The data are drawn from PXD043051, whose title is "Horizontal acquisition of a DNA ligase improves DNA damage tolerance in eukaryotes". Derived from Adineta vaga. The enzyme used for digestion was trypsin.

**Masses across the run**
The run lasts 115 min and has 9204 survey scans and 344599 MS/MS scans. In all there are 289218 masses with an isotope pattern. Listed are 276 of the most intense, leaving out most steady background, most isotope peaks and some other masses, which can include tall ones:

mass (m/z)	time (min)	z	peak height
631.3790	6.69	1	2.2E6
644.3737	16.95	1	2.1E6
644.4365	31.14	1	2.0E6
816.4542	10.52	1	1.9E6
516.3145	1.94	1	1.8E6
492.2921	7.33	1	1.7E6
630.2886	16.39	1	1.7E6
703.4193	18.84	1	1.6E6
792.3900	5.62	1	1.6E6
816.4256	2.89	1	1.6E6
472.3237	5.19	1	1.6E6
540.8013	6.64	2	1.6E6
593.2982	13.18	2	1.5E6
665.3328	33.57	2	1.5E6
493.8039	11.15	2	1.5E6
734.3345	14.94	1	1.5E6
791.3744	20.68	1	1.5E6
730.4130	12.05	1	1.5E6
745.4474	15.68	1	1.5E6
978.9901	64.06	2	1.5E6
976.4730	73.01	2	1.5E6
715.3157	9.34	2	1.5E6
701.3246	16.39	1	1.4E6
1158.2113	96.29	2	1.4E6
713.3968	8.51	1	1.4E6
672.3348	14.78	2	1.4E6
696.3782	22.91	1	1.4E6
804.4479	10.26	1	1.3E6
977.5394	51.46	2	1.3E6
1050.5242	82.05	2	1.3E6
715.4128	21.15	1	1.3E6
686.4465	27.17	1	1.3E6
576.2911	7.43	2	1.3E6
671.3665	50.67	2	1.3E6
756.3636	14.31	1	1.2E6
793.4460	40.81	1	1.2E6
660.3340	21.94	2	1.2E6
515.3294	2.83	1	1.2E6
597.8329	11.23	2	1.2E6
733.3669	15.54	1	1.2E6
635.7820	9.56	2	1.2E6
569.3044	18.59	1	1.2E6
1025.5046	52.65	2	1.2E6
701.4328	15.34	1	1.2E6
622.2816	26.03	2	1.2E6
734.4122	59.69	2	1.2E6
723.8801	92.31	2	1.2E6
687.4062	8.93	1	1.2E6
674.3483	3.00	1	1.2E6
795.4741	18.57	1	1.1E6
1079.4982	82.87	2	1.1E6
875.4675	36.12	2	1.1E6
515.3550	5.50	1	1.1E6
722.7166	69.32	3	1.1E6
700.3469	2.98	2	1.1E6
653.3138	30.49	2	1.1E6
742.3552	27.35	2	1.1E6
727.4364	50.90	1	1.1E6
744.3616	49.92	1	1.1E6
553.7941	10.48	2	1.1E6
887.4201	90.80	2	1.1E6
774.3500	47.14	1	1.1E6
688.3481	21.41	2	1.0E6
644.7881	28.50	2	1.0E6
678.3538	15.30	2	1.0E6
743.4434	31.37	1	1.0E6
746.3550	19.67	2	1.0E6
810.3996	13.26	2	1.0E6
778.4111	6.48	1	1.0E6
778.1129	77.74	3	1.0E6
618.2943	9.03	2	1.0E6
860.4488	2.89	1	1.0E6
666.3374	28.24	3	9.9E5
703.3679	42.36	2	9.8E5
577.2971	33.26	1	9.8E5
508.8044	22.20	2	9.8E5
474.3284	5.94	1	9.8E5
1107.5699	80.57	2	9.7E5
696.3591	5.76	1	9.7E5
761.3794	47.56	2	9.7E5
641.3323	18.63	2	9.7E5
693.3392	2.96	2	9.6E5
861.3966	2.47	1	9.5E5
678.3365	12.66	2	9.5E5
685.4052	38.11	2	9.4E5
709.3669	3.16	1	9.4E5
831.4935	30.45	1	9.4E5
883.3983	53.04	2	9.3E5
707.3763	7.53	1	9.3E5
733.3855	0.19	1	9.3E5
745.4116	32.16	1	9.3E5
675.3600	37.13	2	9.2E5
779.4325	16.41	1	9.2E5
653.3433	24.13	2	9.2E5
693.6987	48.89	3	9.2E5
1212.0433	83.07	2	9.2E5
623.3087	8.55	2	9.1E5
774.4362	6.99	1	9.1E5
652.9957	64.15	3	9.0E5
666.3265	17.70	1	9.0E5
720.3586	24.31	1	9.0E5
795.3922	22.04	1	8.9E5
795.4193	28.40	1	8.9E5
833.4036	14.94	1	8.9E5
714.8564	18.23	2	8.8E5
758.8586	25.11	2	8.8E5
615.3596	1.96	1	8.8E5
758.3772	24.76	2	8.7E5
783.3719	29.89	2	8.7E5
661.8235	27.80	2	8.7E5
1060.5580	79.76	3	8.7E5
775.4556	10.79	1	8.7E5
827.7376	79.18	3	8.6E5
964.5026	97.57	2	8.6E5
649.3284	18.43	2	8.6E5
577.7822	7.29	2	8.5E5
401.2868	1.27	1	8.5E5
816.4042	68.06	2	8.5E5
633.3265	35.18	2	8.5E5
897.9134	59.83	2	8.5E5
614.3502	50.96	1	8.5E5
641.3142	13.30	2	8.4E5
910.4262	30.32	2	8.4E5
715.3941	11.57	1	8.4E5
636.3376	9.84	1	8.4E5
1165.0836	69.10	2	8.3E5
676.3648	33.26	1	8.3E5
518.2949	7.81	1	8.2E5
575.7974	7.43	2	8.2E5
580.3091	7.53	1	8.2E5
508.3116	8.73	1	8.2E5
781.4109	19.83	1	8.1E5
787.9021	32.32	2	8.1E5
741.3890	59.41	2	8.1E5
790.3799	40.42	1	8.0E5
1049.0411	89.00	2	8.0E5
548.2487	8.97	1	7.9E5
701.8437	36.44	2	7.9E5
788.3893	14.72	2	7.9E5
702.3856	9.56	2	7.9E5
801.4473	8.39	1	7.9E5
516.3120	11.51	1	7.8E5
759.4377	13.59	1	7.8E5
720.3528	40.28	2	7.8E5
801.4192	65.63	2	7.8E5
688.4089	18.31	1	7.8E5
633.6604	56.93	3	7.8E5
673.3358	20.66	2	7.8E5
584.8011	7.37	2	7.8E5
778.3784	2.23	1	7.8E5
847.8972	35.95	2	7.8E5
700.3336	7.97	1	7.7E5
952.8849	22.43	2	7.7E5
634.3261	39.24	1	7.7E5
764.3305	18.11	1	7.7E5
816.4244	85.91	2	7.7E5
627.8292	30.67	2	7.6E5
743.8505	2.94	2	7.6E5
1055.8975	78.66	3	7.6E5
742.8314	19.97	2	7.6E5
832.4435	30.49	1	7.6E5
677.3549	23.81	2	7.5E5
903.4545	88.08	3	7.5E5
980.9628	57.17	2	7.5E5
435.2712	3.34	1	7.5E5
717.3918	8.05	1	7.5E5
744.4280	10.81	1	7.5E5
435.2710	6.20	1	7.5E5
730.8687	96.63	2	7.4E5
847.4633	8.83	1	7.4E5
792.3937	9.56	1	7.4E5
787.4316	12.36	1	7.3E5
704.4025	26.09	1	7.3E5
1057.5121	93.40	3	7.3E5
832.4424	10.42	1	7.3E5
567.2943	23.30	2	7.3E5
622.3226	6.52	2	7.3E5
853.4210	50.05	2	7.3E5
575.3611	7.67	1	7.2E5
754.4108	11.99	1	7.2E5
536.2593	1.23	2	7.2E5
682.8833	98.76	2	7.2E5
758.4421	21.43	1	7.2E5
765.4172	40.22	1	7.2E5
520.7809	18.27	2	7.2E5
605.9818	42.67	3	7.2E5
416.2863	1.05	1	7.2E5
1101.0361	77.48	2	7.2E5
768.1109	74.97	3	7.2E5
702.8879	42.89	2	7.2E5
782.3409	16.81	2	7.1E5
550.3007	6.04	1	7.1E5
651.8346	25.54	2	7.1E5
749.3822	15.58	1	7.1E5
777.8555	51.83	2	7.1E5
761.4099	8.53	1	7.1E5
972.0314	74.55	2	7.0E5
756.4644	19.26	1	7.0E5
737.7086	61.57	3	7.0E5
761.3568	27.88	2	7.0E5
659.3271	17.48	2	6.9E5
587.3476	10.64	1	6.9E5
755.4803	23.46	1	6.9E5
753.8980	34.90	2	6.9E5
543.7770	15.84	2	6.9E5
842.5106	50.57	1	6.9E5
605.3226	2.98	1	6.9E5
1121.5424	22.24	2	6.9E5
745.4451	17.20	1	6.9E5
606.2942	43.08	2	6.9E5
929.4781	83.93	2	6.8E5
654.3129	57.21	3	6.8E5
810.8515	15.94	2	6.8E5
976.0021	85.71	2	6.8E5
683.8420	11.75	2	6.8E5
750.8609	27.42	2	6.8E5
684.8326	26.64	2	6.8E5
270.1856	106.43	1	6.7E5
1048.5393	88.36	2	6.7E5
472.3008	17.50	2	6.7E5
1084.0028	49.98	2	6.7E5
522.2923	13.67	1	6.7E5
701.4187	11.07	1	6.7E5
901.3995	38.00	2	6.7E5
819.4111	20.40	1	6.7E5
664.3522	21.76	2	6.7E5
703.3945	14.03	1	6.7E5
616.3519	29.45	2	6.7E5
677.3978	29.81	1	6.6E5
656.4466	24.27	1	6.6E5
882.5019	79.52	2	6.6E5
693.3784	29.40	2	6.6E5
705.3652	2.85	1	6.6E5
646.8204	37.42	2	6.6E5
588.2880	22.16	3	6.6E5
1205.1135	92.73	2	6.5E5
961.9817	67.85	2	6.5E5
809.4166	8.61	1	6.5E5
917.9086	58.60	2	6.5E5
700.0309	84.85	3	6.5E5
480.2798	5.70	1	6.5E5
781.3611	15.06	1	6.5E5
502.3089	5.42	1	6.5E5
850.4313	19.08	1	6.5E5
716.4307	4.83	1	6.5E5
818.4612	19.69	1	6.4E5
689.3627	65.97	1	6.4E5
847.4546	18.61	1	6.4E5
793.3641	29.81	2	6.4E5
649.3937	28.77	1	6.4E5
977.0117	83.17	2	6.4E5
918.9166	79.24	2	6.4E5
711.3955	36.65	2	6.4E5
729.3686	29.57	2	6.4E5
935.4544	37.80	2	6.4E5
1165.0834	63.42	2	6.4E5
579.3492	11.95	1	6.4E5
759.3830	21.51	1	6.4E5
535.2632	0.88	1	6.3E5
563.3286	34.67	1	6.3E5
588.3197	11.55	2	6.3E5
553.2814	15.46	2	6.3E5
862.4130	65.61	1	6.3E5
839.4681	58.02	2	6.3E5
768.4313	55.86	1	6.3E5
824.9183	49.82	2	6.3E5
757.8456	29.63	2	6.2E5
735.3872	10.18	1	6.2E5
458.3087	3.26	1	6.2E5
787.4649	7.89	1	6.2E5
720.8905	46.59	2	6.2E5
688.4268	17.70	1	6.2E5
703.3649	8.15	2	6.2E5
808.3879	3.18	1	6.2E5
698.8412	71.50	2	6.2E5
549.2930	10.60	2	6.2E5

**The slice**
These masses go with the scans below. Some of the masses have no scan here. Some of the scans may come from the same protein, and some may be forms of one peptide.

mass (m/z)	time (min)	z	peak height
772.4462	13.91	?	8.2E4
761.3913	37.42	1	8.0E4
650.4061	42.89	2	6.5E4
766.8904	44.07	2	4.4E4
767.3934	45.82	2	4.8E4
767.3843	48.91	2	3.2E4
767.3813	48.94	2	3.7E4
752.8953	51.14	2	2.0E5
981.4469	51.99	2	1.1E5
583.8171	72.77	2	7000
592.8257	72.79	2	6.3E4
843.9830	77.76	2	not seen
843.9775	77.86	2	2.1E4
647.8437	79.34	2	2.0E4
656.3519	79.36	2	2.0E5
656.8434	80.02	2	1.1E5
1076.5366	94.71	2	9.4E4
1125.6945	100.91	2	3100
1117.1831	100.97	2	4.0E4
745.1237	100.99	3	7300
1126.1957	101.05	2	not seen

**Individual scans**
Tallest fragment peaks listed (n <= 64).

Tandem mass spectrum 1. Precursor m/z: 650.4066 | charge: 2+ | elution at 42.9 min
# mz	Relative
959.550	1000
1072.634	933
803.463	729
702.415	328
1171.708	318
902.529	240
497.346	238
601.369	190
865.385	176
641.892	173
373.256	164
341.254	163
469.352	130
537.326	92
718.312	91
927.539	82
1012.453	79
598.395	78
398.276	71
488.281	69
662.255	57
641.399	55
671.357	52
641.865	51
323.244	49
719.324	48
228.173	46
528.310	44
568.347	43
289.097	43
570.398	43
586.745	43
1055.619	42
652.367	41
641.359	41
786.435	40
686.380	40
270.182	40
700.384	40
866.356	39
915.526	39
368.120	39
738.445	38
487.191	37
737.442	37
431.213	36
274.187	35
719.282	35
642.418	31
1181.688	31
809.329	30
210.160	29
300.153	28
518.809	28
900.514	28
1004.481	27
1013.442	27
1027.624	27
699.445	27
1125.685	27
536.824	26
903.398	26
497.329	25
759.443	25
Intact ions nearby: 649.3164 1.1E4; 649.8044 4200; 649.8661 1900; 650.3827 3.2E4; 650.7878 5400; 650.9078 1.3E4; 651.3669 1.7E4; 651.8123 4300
Peak identities:
* 210.160 = b2-H2O
* 228.173 = b2
* 270.182 = internal-VIG
* 274.187 = y2
* 323.244 = b3-H2O
* 341.254 = b3
* 373.256 = y3
* 398.276 = b4
* 431.213 = internal-TTLD
* 469.352 = a5
* 488.281 = y4
* 497.346 = b5
* 528.310 = y10-NH3++
* 536.824 = y10++
* 570.398 = a6
* 598.395 = b6
* 601.369 = y5
* 641.399 = parent-H2O++
* 641.892 = parent-NH3++
* 699.445 = b7
* 702.415 = y6
* 786.435 = y7-NH3
* 803.463 = y7
* 902.529 = y8
* 927.539 = b9
* 959.550 = y9
* 1055.619 = y10-NH3
* 1072.634 = y10
* 1125.685 = b11
* 1171.708 = y11
Candidates, best first:
- KVIGVTTLDVVR, 0.99
Source protein: a variant or close relative of Malate dehydrogenase (JYZ213_LOCUS32073, A0A819BM66, Adineta steineri)

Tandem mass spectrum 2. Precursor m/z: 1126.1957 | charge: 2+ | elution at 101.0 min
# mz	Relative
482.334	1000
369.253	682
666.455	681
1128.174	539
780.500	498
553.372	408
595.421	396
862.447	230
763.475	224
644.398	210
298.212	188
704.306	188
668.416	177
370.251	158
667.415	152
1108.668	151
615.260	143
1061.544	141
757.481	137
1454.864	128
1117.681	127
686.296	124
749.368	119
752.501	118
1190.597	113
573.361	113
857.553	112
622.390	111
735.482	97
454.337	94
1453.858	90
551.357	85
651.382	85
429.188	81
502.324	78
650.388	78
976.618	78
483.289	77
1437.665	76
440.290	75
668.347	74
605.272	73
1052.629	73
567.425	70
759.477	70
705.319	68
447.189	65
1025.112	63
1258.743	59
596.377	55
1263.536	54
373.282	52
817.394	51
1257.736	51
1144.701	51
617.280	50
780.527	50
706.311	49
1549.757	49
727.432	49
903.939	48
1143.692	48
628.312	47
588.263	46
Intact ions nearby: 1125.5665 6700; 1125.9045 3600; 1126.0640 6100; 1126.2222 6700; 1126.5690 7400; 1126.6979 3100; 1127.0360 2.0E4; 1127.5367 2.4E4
Peak identities:
* 298.212 = b3
* 369.253 = b4
* 373.282 = y3
* 454.337 = a5
* 482.334 = b5
* 502.324 = y4
* 567.425 = a6
* 595.421 = b6
* 666.455 = b7
* 752.501 = a8
* 763.475 = b8-NH3
* 780.500 = b8
* 976.618 = b10
Candidates, best first:
- AIIAIIANPVNSTVVIASEILK with an M+2 precursor, 0.70
- another sequence or form, 0.30
Source protein: a variant or close relative of Malate dehydrogenase (JYZ213_LOCUS32073, A0A819BM66, Adineta steineri), if the peptide is right

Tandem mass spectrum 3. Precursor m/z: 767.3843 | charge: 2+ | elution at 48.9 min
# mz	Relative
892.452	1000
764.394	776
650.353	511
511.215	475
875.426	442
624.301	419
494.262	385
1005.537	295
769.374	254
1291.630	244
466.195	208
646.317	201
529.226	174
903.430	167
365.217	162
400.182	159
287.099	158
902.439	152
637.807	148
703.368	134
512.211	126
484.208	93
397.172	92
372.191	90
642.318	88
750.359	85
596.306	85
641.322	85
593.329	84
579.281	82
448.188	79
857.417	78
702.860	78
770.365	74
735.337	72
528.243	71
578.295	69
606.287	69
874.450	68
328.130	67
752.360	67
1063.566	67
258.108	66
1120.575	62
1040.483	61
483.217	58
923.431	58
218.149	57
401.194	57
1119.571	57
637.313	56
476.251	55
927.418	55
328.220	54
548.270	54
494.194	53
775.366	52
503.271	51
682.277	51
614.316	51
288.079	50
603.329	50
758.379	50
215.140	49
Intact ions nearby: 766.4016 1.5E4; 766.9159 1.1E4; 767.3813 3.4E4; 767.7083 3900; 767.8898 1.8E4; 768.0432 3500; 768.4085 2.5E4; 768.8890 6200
Peak identities:
* 215.140 = a2
* 218.149 = y2
* 287.099 = internal-N[Deamidated]GN
* 365.217 = y3
* 397.172 = b4-H2O
* 400.182 = internal-LN[Deamidated]GN
* 476.251 = y4-H2O
* 494.262 = y4
* 503.271 = y9++
* 511.215 = b5-H2O
* 529.226 = b5
* 593.329 = y5
* 624.301 = b6-H2O
* 637.313 = y12-H2O++
* 637.807 = y12-NH3++
* 646.317 = y12++
* 650.353 = y6
* 702.860 = y13++
* 752.360 = b7-H2O
* 758.379 = parent-H2O++
* 764.394 = y7
* 770.365 = b7
* 874.450 = y8-H2O
* 875.426 = y8-NH3
* 892.452 = y8
* 923.431 = b9-H2O
* 1005.537 = y9
* 1119.571 = y10
* 1120.575 = y10 isotope
* 1291.630 = y12
Candidates, best first:
- ELN[Deamidated]GNIQNGVEFAK, 0.95
Source protein: a variant or close relative of Malate dehydrogenase (JYZ213_LOCUS32073, A0A819BM66, Adineta steineri)

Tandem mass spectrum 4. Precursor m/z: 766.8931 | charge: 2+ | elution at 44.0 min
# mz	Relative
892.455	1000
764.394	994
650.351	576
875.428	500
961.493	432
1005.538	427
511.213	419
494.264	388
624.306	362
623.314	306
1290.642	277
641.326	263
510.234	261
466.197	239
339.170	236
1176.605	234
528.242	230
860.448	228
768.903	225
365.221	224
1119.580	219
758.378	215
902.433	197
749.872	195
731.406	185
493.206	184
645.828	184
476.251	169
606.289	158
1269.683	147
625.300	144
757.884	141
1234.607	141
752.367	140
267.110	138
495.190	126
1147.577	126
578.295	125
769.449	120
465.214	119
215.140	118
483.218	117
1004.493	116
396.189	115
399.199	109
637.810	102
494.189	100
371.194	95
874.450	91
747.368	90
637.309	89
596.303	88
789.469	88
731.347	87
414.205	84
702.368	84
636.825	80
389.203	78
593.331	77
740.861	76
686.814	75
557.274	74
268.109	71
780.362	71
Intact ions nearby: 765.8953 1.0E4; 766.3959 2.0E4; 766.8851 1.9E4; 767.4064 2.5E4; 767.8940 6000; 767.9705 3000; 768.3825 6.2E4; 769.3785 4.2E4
Relative to scan 3, this peptide measures about 0.98 Da lighter. Shared peaks include that scan's y3, y4, y5, y6, y7, y8, y9 and y10. Shifted by that mass, divided by the ion's charge: scan 3's b5 to 528.242, y12 to 1290.642, y12++ to 645.828, y13++ to 702.368.
Peak identities:
* 215.140 = a2
* 339.170 = b3-H2O
* 365.221 = y3
* 396.189 = b4-H2O
* 399.199 = internal-LNGN
* 414.205 = b4
* 476.251 = y4-H2O
* 494.264 = y4
* 510.234 = b5-H2O
* 511.213 = b5-NH3
* 528.242 = b5
* 593.331 = y5
* 623.314 = b6-H2O
* 624.306 = b6-NH3
* 636.825 = y12-H2O++
* 637.309 = y12-NH3++
* 637.810 = y12-NH3++ isotope
* 641.326 = b6
* 645.828 = y12++
* 650.351 = y6
* 702.368 = y13++
* 747.368 = y7-NH3
* 752.367 = b7-NH3
* 757.884 = parent-H2O++
* 758.378 = parent-NH3++
* 764.394 = y7
* 874.450 = y8-H2O
* 875.428 = y8-NH3
* 892.455 = y8
* 1005.538 = y9
* 1119.580 = y10
* 1176.605 = y11
* 1290.642 = y12
Candidates, best first:
- ELNGNIQNGVEFAK, 0.99
Source protein: a variant or close relative of Malate dehydrogenase (JYZ213_LOCUS32073, A0A819BM66, Adineta steineri)

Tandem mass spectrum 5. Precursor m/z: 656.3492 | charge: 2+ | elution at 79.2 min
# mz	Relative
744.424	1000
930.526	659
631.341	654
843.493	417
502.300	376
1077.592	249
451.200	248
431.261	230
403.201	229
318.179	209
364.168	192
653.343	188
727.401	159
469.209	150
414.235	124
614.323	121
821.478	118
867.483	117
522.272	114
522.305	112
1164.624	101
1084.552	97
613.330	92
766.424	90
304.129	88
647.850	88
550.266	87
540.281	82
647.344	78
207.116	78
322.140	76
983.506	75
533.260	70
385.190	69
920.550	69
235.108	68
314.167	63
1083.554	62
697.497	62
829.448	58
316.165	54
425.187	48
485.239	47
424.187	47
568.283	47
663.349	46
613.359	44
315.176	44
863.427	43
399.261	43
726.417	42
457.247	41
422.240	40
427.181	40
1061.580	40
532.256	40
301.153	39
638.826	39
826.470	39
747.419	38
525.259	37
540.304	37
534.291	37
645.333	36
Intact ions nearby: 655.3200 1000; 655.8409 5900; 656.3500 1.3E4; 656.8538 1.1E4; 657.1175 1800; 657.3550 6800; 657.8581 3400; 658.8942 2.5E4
Peak identities:
* 235.108 = b2
* 301.153 = y3-NH3
* 304.129 = internal-SFS-H2O
* 318.179 = y3
* 322.140 = internal-SFS
* 364.168 = b3-H2O
* 414.235 = y4-NH3
* 431.261 = y4
* 451.200 = b4-H2O
* 469.209 = b4
* 502.300 = y5
* 550.266 = b5-H2O
* 613.330 = y6-H2O
* 631.341 = y6
* 647.344 = parent-H2O++
* 647.850 = parent-H2O++ isotope
* 663.349 = b6-H2O
* 726.417 = y7-H2O
* 727.401 = y7-NH3
* 744.424 = y7
* 826.470 = y8-NH3
* 843.493 = y8
* 863.427 = b8-H2O
* 930.526 = y9
* 1077.592 = y10
* 1164.624 = y11
Candidates, best first:
- FSFSVLEALNGK, 0.99
Source protein: a variant or close relative of Malate dehydrogenase (JYZ213_LOCUS32073, A0A819BM66, Adineta steineri)
Probably mixed in: LNTDTIMSIFR (2+), giving y4 522.305, y5 653.343, y6 766.424, y9 1083.554

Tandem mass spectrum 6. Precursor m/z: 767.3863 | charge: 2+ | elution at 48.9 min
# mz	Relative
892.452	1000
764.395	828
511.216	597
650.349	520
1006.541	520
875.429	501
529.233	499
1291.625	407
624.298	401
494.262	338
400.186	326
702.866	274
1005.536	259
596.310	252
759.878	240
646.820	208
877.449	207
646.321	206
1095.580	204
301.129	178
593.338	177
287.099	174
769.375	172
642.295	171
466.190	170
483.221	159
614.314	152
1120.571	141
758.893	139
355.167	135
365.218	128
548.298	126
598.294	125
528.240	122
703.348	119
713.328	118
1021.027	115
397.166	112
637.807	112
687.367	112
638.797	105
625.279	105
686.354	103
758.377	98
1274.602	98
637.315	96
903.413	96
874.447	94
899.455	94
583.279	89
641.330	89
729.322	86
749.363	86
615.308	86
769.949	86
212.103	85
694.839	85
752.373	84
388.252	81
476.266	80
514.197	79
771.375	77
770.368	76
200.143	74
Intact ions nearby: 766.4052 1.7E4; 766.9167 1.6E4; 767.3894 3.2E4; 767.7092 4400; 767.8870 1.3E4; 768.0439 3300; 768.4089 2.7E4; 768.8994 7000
Same precursor as scan 3 and at about the same time. Recurring here: that scan's y5, y6, y7, y8, y9, y12, y12++ and y13++.
Peak identities:
* 287.099 = internal-N[Deamidated]GN
* 365.218 = y3
* 397.166 = b4-H2O
* 400.186 = internal-LN[Deamidated]GN
* 494.262 = y4
* 511.216 = b5-H2O
* 529.233 = b5
* 593.338 = y5
* 624.298 = b6-H2O
* 625.279 = b6-NH3
* 637.315 = y12-H2O++
* 637.807 = y12-NH3++
* 646.321 = y12++
* 646.820 = y12++ isotope
* 650.349 = y6
* 702.866 = y13++
* 758.377 = parent-H2O++
* 764.395 = y7
* 770.368 = b7
* 874.447 = y8-H2O
* 875.429 = y8-NH3
* 892.452 = y8
* 1005.536 = y9
* 1274.602 = y12-NH3
* 1291.625 = y12
Candidates, best first:
- ELN[Deamidated]GNIQNGVEFAK, 0.85
- ELNGN[Deamidated]IQNGVEFAK, 0.15
Source protein: a variant or close relative of Malate dehydrogenase (JYZ213_LOCUS32073, A0A819BM66, Adineta steineri)

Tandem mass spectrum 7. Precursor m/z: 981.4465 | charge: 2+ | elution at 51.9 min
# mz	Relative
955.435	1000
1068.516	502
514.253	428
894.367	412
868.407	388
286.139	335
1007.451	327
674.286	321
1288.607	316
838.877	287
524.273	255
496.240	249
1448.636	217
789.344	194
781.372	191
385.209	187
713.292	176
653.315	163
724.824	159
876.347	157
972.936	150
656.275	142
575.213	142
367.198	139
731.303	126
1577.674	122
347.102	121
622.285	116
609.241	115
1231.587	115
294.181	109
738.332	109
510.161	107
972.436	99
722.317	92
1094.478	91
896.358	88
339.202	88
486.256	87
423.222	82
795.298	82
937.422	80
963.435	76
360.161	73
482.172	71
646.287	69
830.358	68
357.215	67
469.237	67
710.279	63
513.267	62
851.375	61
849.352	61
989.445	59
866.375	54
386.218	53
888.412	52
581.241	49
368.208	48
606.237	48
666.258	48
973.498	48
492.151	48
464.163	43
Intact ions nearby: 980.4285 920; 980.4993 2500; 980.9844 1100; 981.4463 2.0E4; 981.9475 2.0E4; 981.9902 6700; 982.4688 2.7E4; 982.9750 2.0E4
Peak identities:
* 286.139 = b3
* 294.181 = y2
* 347.102 = internal-EC[Carbamidomethyl]G
* 357.215 = a4
* 367.198 = b4-H2O
* 385.209 = b4
* 423.222 = y3
* 486.256 = a5
* 496.240 = b5-H2O
* 514.253 = b5
* 524.273 = y4
* 646.287 = a6
* 653.315 = y5
* 656.275 = b6-H2O
* 674.286 = b6
* 713.292 = b7-H2O
* 724.824 = y12++
* 731.303 = b7
* 781.372 = y6
* 789.344 = y13++
* 830.358 = y14-NH3++
* 838.877 = y14++
* 851.375 = y7-NH3
* 866.375 = a8
* 868.407 = y7
* 876.347 = b8-H2O
* 888.412 = y15++
* 894.367 = b8
* 937.422 = y8-H2O
* 955.435 = y8
* 972.436 = parent-H2O++
* 972.936 = parent-NH3++
* 989.445 = b9-H2O
* 1007.451 = b9
* 1068.516 = y9
* 1094.478 = b10
* 1231.587 = y10
* 1288.607 = y11
* 1448.636 = y12
* 1577.674 = y13
Candidates, best first:
- EGVVEC[Carbamidomethyl]GYISSQETEFK, 0.99
Source protein: a variant or close relative of Malate dehydrogenase (JYZ213_LOCUS32073, A0A819BM66, Adineta steineri)

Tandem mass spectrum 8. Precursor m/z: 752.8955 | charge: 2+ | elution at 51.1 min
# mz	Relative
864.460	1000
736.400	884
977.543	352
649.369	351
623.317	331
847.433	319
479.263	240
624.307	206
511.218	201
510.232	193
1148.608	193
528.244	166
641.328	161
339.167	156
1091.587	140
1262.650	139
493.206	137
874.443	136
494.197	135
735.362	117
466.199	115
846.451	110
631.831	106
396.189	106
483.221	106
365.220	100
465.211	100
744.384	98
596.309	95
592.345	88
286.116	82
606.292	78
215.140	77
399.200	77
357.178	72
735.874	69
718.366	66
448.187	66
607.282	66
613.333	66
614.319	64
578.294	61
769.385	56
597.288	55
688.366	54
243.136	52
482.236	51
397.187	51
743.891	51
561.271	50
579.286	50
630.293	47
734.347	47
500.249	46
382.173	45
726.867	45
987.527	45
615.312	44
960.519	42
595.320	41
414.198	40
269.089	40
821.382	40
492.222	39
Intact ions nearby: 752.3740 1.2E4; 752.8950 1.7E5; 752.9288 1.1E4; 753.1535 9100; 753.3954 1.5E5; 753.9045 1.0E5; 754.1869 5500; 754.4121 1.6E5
Peak identities:
* 215.140 = a2
* 243.136 = b2
* 286.116 = internal-NGN
* 339.167 = b3-H2O
* 357.178 = b3
* 365.220 = y3
* 396.189 = b4-H2O
* 399.200 = internal-LNGN
* 414.198 = b4
* 500.249 = a5
* 510.232 = b5-H2O
* 511.218 = b5-NH3
* 528.244 = b5
* 613.333 = a6
* 623.317 = b6-H2O
* 624.307 = b6-NH3
* 631.831 = y12++
* 641.328 = b6
* 688.366 = y13++
* 718.366 = y7-NH3
* 743.891 = parent-H2O++
* 744.384 = parent-NH3++
* 846.451 = y8-H2O
* 847.433 = y8-NH3
* 864.460 = y8
* 960.519 = y9-NH3
* 977.543 = y9
* 1091.587 = y10
* 1148.608 = y11
* 1262.650 = y12
Candidates, best first:
- ELNGNIEAGLT[Formyl]FAK, 0.80
- another sequence or form, 0.20
Source protein: a variant or close relative of Malate dehydrogenase (JYZ213_LOCUS32073, A0A819BM66, Adineta steineri), if the peptide is right

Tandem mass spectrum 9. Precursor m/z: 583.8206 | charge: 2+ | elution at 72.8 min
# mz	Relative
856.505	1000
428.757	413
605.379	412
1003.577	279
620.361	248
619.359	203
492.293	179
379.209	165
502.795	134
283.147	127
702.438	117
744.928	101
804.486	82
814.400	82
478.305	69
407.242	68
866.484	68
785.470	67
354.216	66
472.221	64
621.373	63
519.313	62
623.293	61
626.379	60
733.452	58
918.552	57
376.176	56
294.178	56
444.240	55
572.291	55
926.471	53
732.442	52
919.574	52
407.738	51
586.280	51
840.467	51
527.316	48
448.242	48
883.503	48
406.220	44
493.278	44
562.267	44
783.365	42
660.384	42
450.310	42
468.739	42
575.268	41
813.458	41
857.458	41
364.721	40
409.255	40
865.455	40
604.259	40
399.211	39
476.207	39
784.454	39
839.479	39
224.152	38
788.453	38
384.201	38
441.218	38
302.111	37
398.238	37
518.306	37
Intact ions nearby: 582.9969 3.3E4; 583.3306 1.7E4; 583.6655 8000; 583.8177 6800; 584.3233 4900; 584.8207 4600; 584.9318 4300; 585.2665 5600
Peak identities:
* 283.147 = a2
* 379.209 = y3
* 428.757 = y8++
* 492.293 = y4
* 562.267 = b5
* 605.379 = y5
* 702.438 = y6
* 785.470 = y7
* 839.479 = y8-NH3
* 856.505 = y8
* 1003.577 = y9
Candidates, best first:
- YFAT[Dehydrated]PLLFGR, 0.90
Source protein: a variant or close relative of Malate dehydrogenase (JYZ213_LOCUS32073, A0A819BM66, Adineta steineri)

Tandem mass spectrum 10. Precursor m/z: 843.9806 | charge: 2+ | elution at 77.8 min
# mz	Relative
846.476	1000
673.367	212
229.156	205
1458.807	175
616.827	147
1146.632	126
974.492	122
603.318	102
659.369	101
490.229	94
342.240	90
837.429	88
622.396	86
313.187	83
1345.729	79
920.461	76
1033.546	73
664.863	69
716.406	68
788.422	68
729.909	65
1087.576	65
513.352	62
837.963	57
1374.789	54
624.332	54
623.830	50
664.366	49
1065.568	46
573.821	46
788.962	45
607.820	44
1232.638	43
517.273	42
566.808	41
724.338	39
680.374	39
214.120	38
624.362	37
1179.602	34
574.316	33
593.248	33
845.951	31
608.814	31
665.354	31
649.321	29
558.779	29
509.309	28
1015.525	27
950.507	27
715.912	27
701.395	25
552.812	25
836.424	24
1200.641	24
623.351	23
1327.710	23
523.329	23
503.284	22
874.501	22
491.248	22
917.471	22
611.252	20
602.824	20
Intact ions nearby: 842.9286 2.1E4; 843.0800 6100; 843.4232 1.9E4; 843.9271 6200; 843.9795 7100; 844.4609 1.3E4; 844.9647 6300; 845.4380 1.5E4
Peak identities:
* 214.120 = b2
* 229.156 = y2
* 313.187 = b3
* 342.240 = y3
* 509.309 = b5
* 607.820 = b13-H2O++
* 616.827 = b13++
* 622.396 = b6
* 664.366 = b14-H2O++
* 664.863 = b14-H2O++ isotope
* 673.367 = b14++
* 729.909 = b15++
* 1065.568 = y11
* 1232.638 = b13
* 1327.710 = b14-H2O
* 1345.729 = b14
* 1374.789 = y14
* 1458.807 = b15
Candidates, best first:
- VNVPVIGGHSGNTIIPL, 0.90
Source protein: a variant or close relative of Malate dehydrogenase (JYZ213_LOCUS32073, A0A819BM66, Adineta steineri)

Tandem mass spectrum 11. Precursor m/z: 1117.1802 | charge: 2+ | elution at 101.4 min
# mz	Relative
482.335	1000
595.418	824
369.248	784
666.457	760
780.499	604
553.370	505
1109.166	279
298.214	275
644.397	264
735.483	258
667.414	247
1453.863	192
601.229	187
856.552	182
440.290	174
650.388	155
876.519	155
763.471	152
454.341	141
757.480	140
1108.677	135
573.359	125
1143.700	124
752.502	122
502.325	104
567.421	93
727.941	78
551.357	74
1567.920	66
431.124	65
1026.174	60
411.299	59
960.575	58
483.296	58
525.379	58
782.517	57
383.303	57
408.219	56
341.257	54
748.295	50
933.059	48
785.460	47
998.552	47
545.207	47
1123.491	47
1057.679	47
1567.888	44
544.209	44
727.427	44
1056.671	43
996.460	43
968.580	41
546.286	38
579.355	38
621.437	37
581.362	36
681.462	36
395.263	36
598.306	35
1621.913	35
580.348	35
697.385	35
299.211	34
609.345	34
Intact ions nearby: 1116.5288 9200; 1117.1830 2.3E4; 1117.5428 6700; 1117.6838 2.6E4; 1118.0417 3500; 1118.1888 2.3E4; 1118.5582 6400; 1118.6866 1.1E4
Peak identities:
* 298.214 = b3
* 341.257 = a4
* 369.248 = b4
* 411.299 = internal-IIAI
* 454.341 = a5
* 482.335 = b5
* 502.325 = y4
* 567.421 = a6
* 573.359 = y5
* 595.418 = b6
* 644.397 = y6
* 666.457 = b7
* 727.427 = y14++
* 752.502 = a8
* 757.480 = y7
* 763.471 = b8-NH3
* 780.499 = b8
* 856.552 = y8
* 876.519 = y17++
* 933.059 = y18++
* 968.580 = y19++
* 1056.671 = y10
* 1057.679 = y10 isotope
* 1108.677 = parent-NH3++
* 1143.700 = y11
* 1453.863 = y14
* 1567.920 = y15
* 1621.913 = y16-NH3
Candidates, best first:
- AIIAIIANPVNSTVVIAAEILK, 0.99
Source protein: a variant or close relative of Malate dehydrogenase (JYZ213_LOCUS32073, A0A819BM66, Adineta steineri)

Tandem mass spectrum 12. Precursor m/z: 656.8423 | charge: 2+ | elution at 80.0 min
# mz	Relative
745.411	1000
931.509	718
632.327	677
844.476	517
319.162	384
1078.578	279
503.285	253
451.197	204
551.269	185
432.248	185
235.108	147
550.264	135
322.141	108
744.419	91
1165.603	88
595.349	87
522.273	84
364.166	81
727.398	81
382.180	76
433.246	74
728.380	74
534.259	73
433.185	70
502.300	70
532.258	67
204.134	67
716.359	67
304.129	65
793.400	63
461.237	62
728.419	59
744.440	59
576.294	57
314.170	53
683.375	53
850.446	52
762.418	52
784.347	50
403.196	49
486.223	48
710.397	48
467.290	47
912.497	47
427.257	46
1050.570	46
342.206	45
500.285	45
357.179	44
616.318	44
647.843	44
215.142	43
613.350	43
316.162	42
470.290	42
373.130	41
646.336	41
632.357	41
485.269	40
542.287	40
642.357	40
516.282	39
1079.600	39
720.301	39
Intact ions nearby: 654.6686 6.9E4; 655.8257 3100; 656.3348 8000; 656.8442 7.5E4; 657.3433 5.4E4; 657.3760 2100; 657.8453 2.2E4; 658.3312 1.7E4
Relative to scan 5, this peptide measures about 0.99 Da heavier. The peaks in common include that scan's b2. Shifted by that mass: that scan's y3 to 319.162, y4 to 432.248, y5 to 503.285, y6 to 632.327, y7 to 745.411.
Peak identities:
* 204.134 = y2
* 235.108 = b2
* 304.129 = internal-SFS-H2O
* 314.170 = internal-LEA
* 319.162 = y3
* 322.141 = internal-SFS
* 357.179 = internal-ALN[Deamidated]G
* 364.166 = b3-H2O
* 382.180 = b3
* 427.257 = internal-LEAL
* 432.248 = y4
* 451.197 = b4-H2O
* 503.285 = y5
* 550.264 = b5-H2O
* 632.327 = y6
* 647.843 = parent-H2O++
* 727.398 = y7-H2O
* 728.380 = y7-NH3
* 745.411 = y7
* 844.476 = y8
* 931.509 = y9
* 1078.578 = y10
* 1165.603 = y11
Candidates, best first:
- FSFSVLEALN[Deamidated]GK, 0.99
Source protein: a variant or close relative of Malate dehydrogenase (JYZ213_LOCUS32073, A0A819BM66, Adineta steineri)

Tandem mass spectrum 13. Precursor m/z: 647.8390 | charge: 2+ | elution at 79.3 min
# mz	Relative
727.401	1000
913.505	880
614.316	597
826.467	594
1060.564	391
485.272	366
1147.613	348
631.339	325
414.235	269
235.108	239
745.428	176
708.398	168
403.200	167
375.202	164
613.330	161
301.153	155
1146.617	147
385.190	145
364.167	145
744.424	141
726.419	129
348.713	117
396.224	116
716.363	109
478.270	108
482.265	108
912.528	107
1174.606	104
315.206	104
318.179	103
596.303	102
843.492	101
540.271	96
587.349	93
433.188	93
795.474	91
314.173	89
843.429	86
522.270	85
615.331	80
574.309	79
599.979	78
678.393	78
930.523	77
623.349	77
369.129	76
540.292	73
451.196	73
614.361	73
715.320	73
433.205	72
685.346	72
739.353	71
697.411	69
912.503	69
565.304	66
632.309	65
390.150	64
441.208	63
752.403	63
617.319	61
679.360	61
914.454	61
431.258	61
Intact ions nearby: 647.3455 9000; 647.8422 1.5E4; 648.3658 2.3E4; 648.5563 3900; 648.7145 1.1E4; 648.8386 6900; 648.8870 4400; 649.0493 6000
Peak identities: none made
Candidates, best first: unknown

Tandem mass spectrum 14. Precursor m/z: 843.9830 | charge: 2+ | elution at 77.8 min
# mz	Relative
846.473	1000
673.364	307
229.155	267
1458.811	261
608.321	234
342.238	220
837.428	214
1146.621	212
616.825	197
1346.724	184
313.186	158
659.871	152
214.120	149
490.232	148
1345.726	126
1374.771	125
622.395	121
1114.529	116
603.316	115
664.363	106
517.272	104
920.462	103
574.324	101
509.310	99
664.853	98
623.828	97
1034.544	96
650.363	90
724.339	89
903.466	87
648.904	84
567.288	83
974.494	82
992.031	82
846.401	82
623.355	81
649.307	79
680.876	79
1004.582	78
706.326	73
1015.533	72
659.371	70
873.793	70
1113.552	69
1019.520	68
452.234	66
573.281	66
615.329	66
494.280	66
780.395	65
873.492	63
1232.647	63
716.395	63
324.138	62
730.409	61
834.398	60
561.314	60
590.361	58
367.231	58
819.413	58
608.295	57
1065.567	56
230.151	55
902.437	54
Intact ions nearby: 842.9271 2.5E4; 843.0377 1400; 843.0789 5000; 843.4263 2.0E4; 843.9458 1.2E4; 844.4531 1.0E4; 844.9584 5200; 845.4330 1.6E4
Same precursor as scan 10 and at about the same time. Recurring here: scan 10's b13++, b14, b14++, b15, y2, y3, y11 and y14.
Peak identities:
* 214.120 = b2
* 229.155 = y2
* 313.186 = b3
* 342.238 = y3
* 367.231 = internal-PVIG
* 509.310 = b5
* 561.314 = internal-PVIGGH
* 608.321 = b13-NH3++
* 616.825 = b13++
* 622.395 = b6
* 664.363 = b14-H2O++
* 664.853 = b14-NH3++
* 673.364 = b14++
* 873.492 = b9
* 1065.567 = y11
* 1232.647 = b13
* 1345.726 = b14
* 1346.724 = b14 isotope
* 1374.771 = y14
* 1458.811 = b15
Candidates, best first:
- VNVPVIGGHSGNTIIPL, 0.99
Source protein: a variant or close relative of Malate dehydrogenase (JYZ213_LOCUS32073, A0A819BM66, Adineta steineri)

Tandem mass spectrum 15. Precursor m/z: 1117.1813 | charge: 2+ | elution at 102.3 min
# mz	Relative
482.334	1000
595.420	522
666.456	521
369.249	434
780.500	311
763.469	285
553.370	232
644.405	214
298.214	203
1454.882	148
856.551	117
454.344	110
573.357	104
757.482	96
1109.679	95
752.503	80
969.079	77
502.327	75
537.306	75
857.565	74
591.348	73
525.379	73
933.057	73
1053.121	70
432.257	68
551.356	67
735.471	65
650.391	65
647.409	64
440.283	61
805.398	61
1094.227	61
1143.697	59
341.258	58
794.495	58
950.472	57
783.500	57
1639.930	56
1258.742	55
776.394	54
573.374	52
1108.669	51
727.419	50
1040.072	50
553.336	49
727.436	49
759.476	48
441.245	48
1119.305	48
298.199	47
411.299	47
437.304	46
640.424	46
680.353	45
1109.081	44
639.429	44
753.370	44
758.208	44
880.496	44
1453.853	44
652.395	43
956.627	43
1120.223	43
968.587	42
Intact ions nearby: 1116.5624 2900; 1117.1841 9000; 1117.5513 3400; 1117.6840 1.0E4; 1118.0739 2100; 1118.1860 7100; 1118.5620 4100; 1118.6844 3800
The same precursor as scan 11. The peaks in common include that scan's y6, y7, y8, y11, y14, y14++, y18++ and y19++.
Peak identities:
* 298.214 = b3
* 341.258 = a4
* 369.249 = b4
* 411.299 = internal-IIAI
* 482.334 = b5
* 502.327 = y4
* 573.357 = y5
* 595.420 = b6
* 644.405 = y6
* 666.456 = b7
* 727.436 = y14++
* 752.503 = a8
* 757.482 = y7
* 763.469 = b8-NH3
* 780.500 = b8
* 856.551 = y8
* 933.057 = y18++
* 968.587 = y19++
* 1108.669 = parent-NH3++
* 1143.697 = y11
* 1453.853 = y14
Candidates, best first:
- AIIAIIANPVNSTVVIAAEILK, 0.99
Source protein: a variant or close relative of Malate dehydrogenase (JYZ213_LOCUS32073, A0A819BM66, Adineta steineri)

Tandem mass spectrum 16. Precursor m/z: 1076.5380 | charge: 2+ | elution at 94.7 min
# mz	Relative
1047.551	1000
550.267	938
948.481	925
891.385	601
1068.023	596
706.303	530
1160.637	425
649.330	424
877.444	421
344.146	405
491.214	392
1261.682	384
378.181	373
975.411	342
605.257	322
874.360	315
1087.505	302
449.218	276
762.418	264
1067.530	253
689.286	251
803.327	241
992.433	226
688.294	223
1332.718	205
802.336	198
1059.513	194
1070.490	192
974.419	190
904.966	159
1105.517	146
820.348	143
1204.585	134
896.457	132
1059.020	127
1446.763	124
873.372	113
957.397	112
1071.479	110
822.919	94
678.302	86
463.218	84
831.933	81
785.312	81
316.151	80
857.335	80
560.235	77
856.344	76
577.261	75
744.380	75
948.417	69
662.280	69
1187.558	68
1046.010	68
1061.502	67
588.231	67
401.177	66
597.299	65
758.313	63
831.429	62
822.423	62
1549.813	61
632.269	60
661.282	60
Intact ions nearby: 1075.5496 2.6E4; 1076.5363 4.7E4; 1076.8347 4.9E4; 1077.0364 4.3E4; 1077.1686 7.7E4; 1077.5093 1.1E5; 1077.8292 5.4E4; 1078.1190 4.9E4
Peak identities:
* 316.151 = a3
* 344.146 = b3
* 378.181 = y3
* 401.177 = internal-NTNA
* 449.218 = y4
* 463.218 = a4
* 491.214 = b4
* 550.267 = y5
* 577.261 = a5
* 588.231 = b5-NH3
* 605.257 = b5
* 649.330 = y6
* 688.294 = b6-H2O
* 706.303 = b6
* 762.418 = y7
* 802.336 = b7-H2O
* 803.327 = b7-NH3
* 820.348 = b7
* 822.423 = y16-H2O++
* 822.919 = y16-NH3++
* 831.429 = y16++
* 831.933 = y16++ isotope
* 873.372 = b8-H2O
* 874.360 = b8-NH3
* 877.444 = y8
* 891.385 = b8
* 896.457 = y17-NH3++
* 904.966 = y17++
* 948.481 = y9
* 974.419 = b9-H2O
* 975.411 = b9-NH3
* 992.433 = b9
* 1047.551 = y10
* 1067.530 = parent-H2O++
* 1068.023 = parent-NH3++
* 1087.505 = b10-H2O
* 1105.517 = b10
* 1160.637 = y11
* 1187.558 = b11-NH3
* 1204.585 = b11
* 1261.682 = y12
* 1332.718 = y13
* 1446.763 = y14
Candidates, best first:
- DDLFNTNATIVADLVTAC[Carbamidomethyl]AK, 0.99
Source protein: a variant or close relative of Malate dehydrogenase (JYZ213_LOCUS32073, A0A819BM66, Adineta steineri)

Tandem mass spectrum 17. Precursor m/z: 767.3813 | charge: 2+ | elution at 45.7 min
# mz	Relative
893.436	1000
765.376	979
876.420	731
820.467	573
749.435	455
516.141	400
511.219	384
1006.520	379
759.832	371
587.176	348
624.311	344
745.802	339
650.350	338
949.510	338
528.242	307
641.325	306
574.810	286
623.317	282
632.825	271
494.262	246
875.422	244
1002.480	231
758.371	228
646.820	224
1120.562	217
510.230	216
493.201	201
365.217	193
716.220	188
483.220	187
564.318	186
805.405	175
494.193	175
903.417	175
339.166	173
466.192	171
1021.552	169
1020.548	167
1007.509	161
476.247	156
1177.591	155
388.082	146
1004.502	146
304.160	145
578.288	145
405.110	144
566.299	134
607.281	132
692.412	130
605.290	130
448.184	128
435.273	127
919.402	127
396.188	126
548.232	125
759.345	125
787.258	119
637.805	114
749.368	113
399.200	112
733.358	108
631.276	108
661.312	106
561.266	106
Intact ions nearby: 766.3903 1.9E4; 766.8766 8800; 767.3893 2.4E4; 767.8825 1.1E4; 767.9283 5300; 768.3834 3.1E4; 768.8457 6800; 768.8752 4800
The same precursor as scan 3, but 3 min earlier. A modification may sit on another residue here, which would move the fragments between the two sites. The peaks in common include that scan's y3, y4 and y6.
Peak identities:
* 339.166 = b3-H2O
* 365.217 = y3
* 396.188 = b4-H2O
* 399.200 = internal-LNGN
* 476.247 = y4-H2O
* 494.262 = y4
* 510.230 = b5-H2O
* 511.219 = b5-NH3
* 528.242 = b5
* 623.317 = b6-H2O
* 637.805 = y12-NH3++
* 641.325 = b6
* 650.350 = y6
* 758.371 = parent-H2O++
* 765.376 = y7
* 875.422 = y8-H2O
* 893.436 = y8
* 1006.520 = y9
* 1120.562 = y10
* 1177.591 = y11
Candidates, best first:
- ELNGNIQN[Deamidated]GVEFAK, 0.99
Source protein: a variant or close relative of Malate dehydrogenase (JYZ213_LOCUS32073, A0A819BM66, Adineta steineri)

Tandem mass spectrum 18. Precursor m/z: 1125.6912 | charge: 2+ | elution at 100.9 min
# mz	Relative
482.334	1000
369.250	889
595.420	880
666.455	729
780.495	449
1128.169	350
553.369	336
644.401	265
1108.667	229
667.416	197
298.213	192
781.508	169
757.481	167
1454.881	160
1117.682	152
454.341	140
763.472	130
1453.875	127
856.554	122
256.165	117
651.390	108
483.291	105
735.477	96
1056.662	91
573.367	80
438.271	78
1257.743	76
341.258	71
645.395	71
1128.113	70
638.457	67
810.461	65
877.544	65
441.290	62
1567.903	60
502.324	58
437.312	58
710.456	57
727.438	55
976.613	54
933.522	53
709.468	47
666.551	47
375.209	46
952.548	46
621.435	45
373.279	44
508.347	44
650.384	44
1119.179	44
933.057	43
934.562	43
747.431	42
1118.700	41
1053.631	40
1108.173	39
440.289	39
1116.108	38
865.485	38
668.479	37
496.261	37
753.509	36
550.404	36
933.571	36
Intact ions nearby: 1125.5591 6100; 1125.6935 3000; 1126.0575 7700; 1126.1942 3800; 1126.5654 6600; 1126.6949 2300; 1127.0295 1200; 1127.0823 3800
Peak identities:
* 298.213 = b3
* 341.258 = a4
* 369.250 = b4
* 373.279 = y3
* 454.341 = a5
* 482.334 = b5
* 502.324 = y4
* 595.420 = b6
* 638.457 = a7
* 666.455 = b7
* 763.472 = b8-NH3
* 780.495 = b8
* 877.544 = b9
* 976.613 = b10
Candidates, best first:
- AIIAIIANPVNSTVVIASEILK with an M+1 precursor, 0.65
- another sequence or form, 0.35
Source protein: a variant or close relative of Malate dehydrogenase (JYZ213_LOCUS32073, A0A819BM66, Adineta steineri), if the peptide is right

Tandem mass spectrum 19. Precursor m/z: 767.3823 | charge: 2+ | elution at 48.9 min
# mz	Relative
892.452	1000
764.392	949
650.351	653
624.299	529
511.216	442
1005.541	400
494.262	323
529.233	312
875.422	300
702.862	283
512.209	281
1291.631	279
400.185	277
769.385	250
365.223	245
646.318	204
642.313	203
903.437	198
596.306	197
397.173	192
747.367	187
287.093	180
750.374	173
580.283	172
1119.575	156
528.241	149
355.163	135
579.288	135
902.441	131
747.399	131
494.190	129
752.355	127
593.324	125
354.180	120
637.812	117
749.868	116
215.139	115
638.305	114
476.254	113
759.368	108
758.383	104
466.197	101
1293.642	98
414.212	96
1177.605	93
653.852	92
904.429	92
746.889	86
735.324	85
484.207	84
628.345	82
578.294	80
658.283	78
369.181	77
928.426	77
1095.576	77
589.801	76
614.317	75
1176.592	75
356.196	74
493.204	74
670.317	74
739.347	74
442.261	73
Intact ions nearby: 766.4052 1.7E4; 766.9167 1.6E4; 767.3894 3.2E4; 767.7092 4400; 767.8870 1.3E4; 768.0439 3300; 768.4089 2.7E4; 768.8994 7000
Same precursor as scan 17, but 3 min later. A modification may sit on another residue here, which would move the fragments between the two sites. Shared peaks include scan 17's y3, y4 and y6.
Peak identities:
* 215.139 = a2
* 356.196 = internal-NIQ
* 365.223 = y3
* 397.173 = b4-H2O
* 400.185 = internal-LN[Deamidated]GN
* 476.254 = y4-H2O
* 494.262 = y4
* 511.216 = b5-H2O
* 529.233 = b5
* 580.283 = y11-NH3++
* 593.324 = y5
* 614.317 = a6
* 624.299 = b6-H2O
* 637.812 = y12-NH3++
* 642.313 = b6
* 646.318 = y12++
* 650.351 = y6
* 702.862 = y13++
* 747.367 = y7-NH3
* 752.355 = b7-H2O
* 758.383 = parent-H2O++
* 764.392 = y7
* 875.422 = y8-NH3
* 892.452 = y8
* 1005.541 = y9
* 1119.575 = y10
* 1176.592 = y11
* 1177.605 = y11 isotope
* 1291.631 = y12
Candidates, best first:
- ELN[Deamidated]GNIQNGVEFAK, 0.98
Source protein: a variant or close relative of Malate dehydrogenase (JYZ213_LOCUS32073, A0A819BM66, Adineta steineri)

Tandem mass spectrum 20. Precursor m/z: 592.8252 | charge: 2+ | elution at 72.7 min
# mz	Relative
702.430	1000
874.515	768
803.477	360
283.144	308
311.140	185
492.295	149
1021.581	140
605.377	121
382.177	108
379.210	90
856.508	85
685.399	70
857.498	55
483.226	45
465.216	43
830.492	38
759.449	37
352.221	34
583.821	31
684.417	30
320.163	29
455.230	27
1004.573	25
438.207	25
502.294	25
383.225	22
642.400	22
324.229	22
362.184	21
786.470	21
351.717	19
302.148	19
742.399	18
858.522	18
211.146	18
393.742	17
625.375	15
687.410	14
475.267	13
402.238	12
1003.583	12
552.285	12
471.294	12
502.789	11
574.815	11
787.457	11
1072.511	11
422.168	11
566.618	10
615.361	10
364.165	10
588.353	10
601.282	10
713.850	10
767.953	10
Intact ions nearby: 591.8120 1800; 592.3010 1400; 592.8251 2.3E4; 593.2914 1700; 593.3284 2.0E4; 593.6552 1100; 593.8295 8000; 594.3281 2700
Relative to scan 9, the neutral mass is about 18.01 Da heavier. The peaks in common include that scan's y3, y4, y5 and y6. Moved by the same mass: scan 9's y7 to 803.477, y8 to 874.515, y9 to 1021.581.
Peak identities:
* 211.146 = internal-PL
* 283.144 = a2
* 302.148 = internal-FAT-H2O
* 311.140 = b2
* 320.163 = internal-FAT
* 324.229 = internal-PLL
* 351.717 = y6++
* 362.184 = y3-NH3
* 364.165 = b3-H2O
* 379.210 = y3
* 382.177 = b3
* 402.238 = y7++
* 455.230 = a4
* 465.216 = b4-H2O
* 471.294 = internal-PLLF
* 475.267 = y4-NH3
* 483.226 = b4
* 492.295 = y4
* 502.294 = y9-H2O++
* 502.789 = y9-NH3++
* 583.821 = parent-H2O++
* 588.353 = y5-NH3
* 605.377 = y5
* 685.399 = y6-NH3
* 702.430 = y6
* 803.477 = y7
* 856.508 = y8-H2O
* 857.498 = y8-NH3
* 874.515 = y8
* 1003.583 = y9-H2O
* 1021.581 = y9
Candidates, best first:
- YFATPLLFGR, 0.99
Source protein: a variant or close relative of Malate dehydrogenase (JYZ213_LOCUS32073, A0A819BM66, Adineta steineri)

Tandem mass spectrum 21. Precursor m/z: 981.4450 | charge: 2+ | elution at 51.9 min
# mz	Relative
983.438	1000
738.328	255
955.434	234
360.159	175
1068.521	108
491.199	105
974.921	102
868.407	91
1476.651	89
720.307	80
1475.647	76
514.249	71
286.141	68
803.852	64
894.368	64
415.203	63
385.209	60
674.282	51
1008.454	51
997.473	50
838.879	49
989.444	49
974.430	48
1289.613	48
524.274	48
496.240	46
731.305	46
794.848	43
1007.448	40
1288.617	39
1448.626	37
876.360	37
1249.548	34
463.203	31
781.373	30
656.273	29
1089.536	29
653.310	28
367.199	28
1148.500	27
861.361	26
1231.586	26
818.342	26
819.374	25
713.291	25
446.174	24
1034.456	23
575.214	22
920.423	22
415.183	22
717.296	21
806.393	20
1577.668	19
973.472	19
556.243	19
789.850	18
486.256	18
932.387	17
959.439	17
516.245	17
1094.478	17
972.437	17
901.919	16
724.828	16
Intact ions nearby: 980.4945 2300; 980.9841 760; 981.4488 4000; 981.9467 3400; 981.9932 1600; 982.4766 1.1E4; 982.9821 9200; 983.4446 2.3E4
The same precursor as scan 7 and at about the same time. Shared peaks include scan 7's y8, y9, y10, y11, y12, y12++, y13 and y14++.
Peak identities:
* 286.141 = b3
* 367.199 = b4-H2O
* 385.209 = b4
* 446.174 = internal-VEC[Carbamidomethyl]G
* 486.256 = a5
* 496.240 = b5-H2O
* 514.249 = b5
* 524.274 = y4
* 653.310 = y5
* 656.273 = b6-H2O
* 674.282 = b6
* 713.291 = b7-H2O
* 724.828 = y12++
* 731.305 = b7
* 781.373 = y6
* 838.879 = y14++
* 868.407 = y7
* 876.360 = b8-H2O
* 894.368 = b8
* 955.434 = y8
* 972.437 = parent-H2O++
* 989.444 = b9-H2O
* 1007.448 = b9
* 1068.521 = y9
* 1094.478 = b10
* 1231.586 = y10
* 1288.617 = y11
* 1289.613 = y11 isotope
* 1448.626 = y12
* 1577.668 = y13
Candidates, best first:
- EGVVEC[Carbamidomethyl]GYISSQETEFK, 0.99
Source protein: a variant or close relative of Malate dehydrogenase (JYZ213_LOCUS32073, A0A819BM66, Adineta steineri)

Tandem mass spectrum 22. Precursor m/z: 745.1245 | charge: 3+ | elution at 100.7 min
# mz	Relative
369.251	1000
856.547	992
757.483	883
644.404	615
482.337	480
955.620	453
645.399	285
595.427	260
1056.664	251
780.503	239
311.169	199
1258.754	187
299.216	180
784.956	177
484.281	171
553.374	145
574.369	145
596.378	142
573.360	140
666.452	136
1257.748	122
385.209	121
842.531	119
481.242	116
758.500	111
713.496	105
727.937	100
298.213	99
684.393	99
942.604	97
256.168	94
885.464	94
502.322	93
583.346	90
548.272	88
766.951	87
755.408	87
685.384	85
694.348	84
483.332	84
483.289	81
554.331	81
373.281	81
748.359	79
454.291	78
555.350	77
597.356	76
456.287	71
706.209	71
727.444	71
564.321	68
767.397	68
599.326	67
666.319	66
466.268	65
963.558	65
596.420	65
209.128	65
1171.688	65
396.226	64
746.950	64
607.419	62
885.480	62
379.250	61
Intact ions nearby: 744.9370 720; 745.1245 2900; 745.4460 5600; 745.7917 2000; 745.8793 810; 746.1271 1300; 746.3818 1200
The same neutral mass as scan 15, in a different charge state, but 2 min earlier. Shared peaks include that scan's b7, b8, y4, y5, y6, y7, y8 and y14++.
Peak identities:
* 256.168 = internal-IAA
* 298.213 = b3
* 311.169 = internal-NPV
* 369.251 = b4
* 373.281 = y3
* 379.250 = y7++
* 385.209 = internal-IAAE
* 396.226 = internal-IANP
* 482.337 = b5
* 502.322 = y4
* 555.350 = y5-H2O
* 573.360 = y5
* 595.427 = b6
* 644.404 = y6
* 666.452 = b7
* 727.444 = y14++
* 757.483 = y7
* 780.503 = b8
* 856.547 = y8
* 955.620 = y9
* 1056.664 = y10
* 1257.748 = y12
* 1258.754 = y12 isotope
Candidates, best first:
- AIIAIIANPVNSTVVIAAEILK, 0.99
Source protein: a variant or close relative of Malate dehydrogenase (JYZ213_LOCUS32073, A0A819BM66, Adineta steineri)

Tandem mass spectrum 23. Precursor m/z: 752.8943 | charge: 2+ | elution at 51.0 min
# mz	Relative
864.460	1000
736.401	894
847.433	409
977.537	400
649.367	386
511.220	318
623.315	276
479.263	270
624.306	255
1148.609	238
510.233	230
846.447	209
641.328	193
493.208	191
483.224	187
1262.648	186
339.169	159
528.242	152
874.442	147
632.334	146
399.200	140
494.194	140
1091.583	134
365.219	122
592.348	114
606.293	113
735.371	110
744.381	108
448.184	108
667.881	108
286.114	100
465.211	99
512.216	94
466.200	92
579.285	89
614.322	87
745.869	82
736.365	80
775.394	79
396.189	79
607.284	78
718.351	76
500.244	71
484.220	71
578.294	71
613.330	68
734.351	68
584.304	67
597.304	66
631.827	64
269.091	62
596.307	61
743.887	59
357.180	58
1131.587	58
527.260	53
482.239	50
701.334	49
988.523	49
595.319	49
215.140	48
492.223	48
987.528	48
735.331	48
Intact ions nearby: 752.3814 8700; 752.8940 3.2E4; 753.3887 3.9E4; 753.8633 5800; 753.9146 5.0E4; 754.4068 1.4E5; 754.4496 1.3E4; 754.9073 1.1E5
Peak identities:
* 215.140 = a2
* 286.114 = internal-NGN
* 339.169 = b3-H2O
* 357.180 = b3
* 365.219 = y3
* 396.189 = b4-H2O
* 399.200 = internal-LNGN
* 510.233 = b5-H2O
* 511.220 = b5-NH3
* 528.242 = b5
* 623.315 = b6-H2O
* 624.306 = b6-NH3
* 631.827 = y12++
* 641.328 = b6
* 743.887 = parent-H2O++
* 744.381 = parent-NH3++
* 846.447 = y8-H2O
* 847.433 = y8-NH3
* 864.460 = y8
* 977.537 = y9
* 1091.583 = y10
* 1131.587 = y11-NH3
* 1148.609 = y11
* 1262.648 = y12
Candidates, best first:
- ELNGNIEAGLT[Formyl]FAK, 0.35
- another sequence or form, 0.65
Source protein: a variant or close relative of Malate dehydrogenase (JYZ213_LOCUS32073, A0A819BM66, Adineta steineri), if the peptide is right

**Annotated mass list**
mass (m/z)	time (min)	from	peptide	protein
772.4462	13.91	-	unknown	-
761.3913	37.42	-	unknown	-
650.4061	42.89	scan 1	KVIGVTTLDVVR	a variant or close relative of Malate dehydrogenase (A0A819BM66)
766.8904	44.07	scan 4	ELNGNIQNGVEFAK	a variant or close relative of Malate dehydrogenase (A0A819BM66)
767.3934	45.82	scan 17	ELNGNIQN[Deamidated]GVEFAK	a variant or close relative of Malate dehydrogenase (A0A819BM66)
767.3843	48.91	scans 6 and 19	ELN[Deamidated]GNIQNGVEFAK	a variant or close relative of Malate dehydrogenase (A0A819BM66)
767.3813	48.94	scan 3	ELN[Deamidated]GNIQNGVEFAK	a variant or close relative of Malate dehydrogenase (A0A819BM66)
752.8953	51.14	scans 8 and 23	ELNGNIEAGLT[Formyl]FAK (uncertain)	a variant or close relative of Malate dehydrogenase (A0A819BM66), if the peptide is right
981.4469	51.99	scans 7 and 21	EGVVEC[Carbamidomethyl]GYISSQETEFK	a variant or close relative of Malate dehydrogenase (A0A819BM66)
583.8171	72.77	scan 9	YFAT[Dehydrated]PLLFGR	a variant or close relative of Malate dehydrogenase (A0A819BM66)
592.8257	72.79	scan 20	YFATPLLFGR	a variant or close relative of Malate dehydrogenase (A0A819BM66)
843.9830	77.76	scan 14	VNVPVIGGHSGNTIIPL	a variant or close relative of Malate dehydrogenase (A0A819BM66)
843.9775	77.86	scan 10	VNVPVIGGHSGNTIIPL	a variant or close relative of Malate dehydrogenase (A0A819BM66)
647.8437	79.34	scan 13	unknown	-
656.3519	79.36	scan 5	FSFSVLEALNGK	a variant or close relative of Malate dehydrogenase (A0A819BM66)
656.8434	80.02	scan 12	FSFSVLEALN[Deamidated]GK	a variant or close relative of Malate dehydrogenase (A0A819BM66)
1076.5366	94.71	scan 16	DDLFNTNATIVADLVTAC[Carbamidomethyl]AK	a variant or close relative of Malate dehydrogenase (A0A819BM66)
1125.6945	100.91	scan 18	AIIAIIANPVNSTVVIASEILK with an M+1 precursor (uncertain)	a variant or close relative of Malate dehydrogenase (A0A819BM66), if the peptide is right
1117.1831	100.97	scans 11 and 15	AIIAIIANPVNSTVVIAAEILK	a variant or close relative of Malate dehydrogenase (A0A819BM66)
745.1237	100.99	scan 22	AIIAIIANPVNSTVVIAAEILK	a variant or close relative of Malate dehydrogenase (A0A819BM66)
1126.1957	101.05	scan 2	AIIAIIANPVNSTVVIASEILK with an M+2 precursor (uncertain)	a variant or close relative of Malate dehydrogenase (A0A819BM66), if the peptide is right

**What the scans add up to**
- Scans 1, 3, 4, 5, 6, 7, 9, 10, 11, 12, 14, 15, 16, 17, 19, 20, 21 and 22: 8 peptides of Malate dehydrogenase (JYZ213_LOCUS32073, A0A819BM66, Adineta steineri) or of its close relatives. Scans 2, 8, 18 and 23 may belong here too.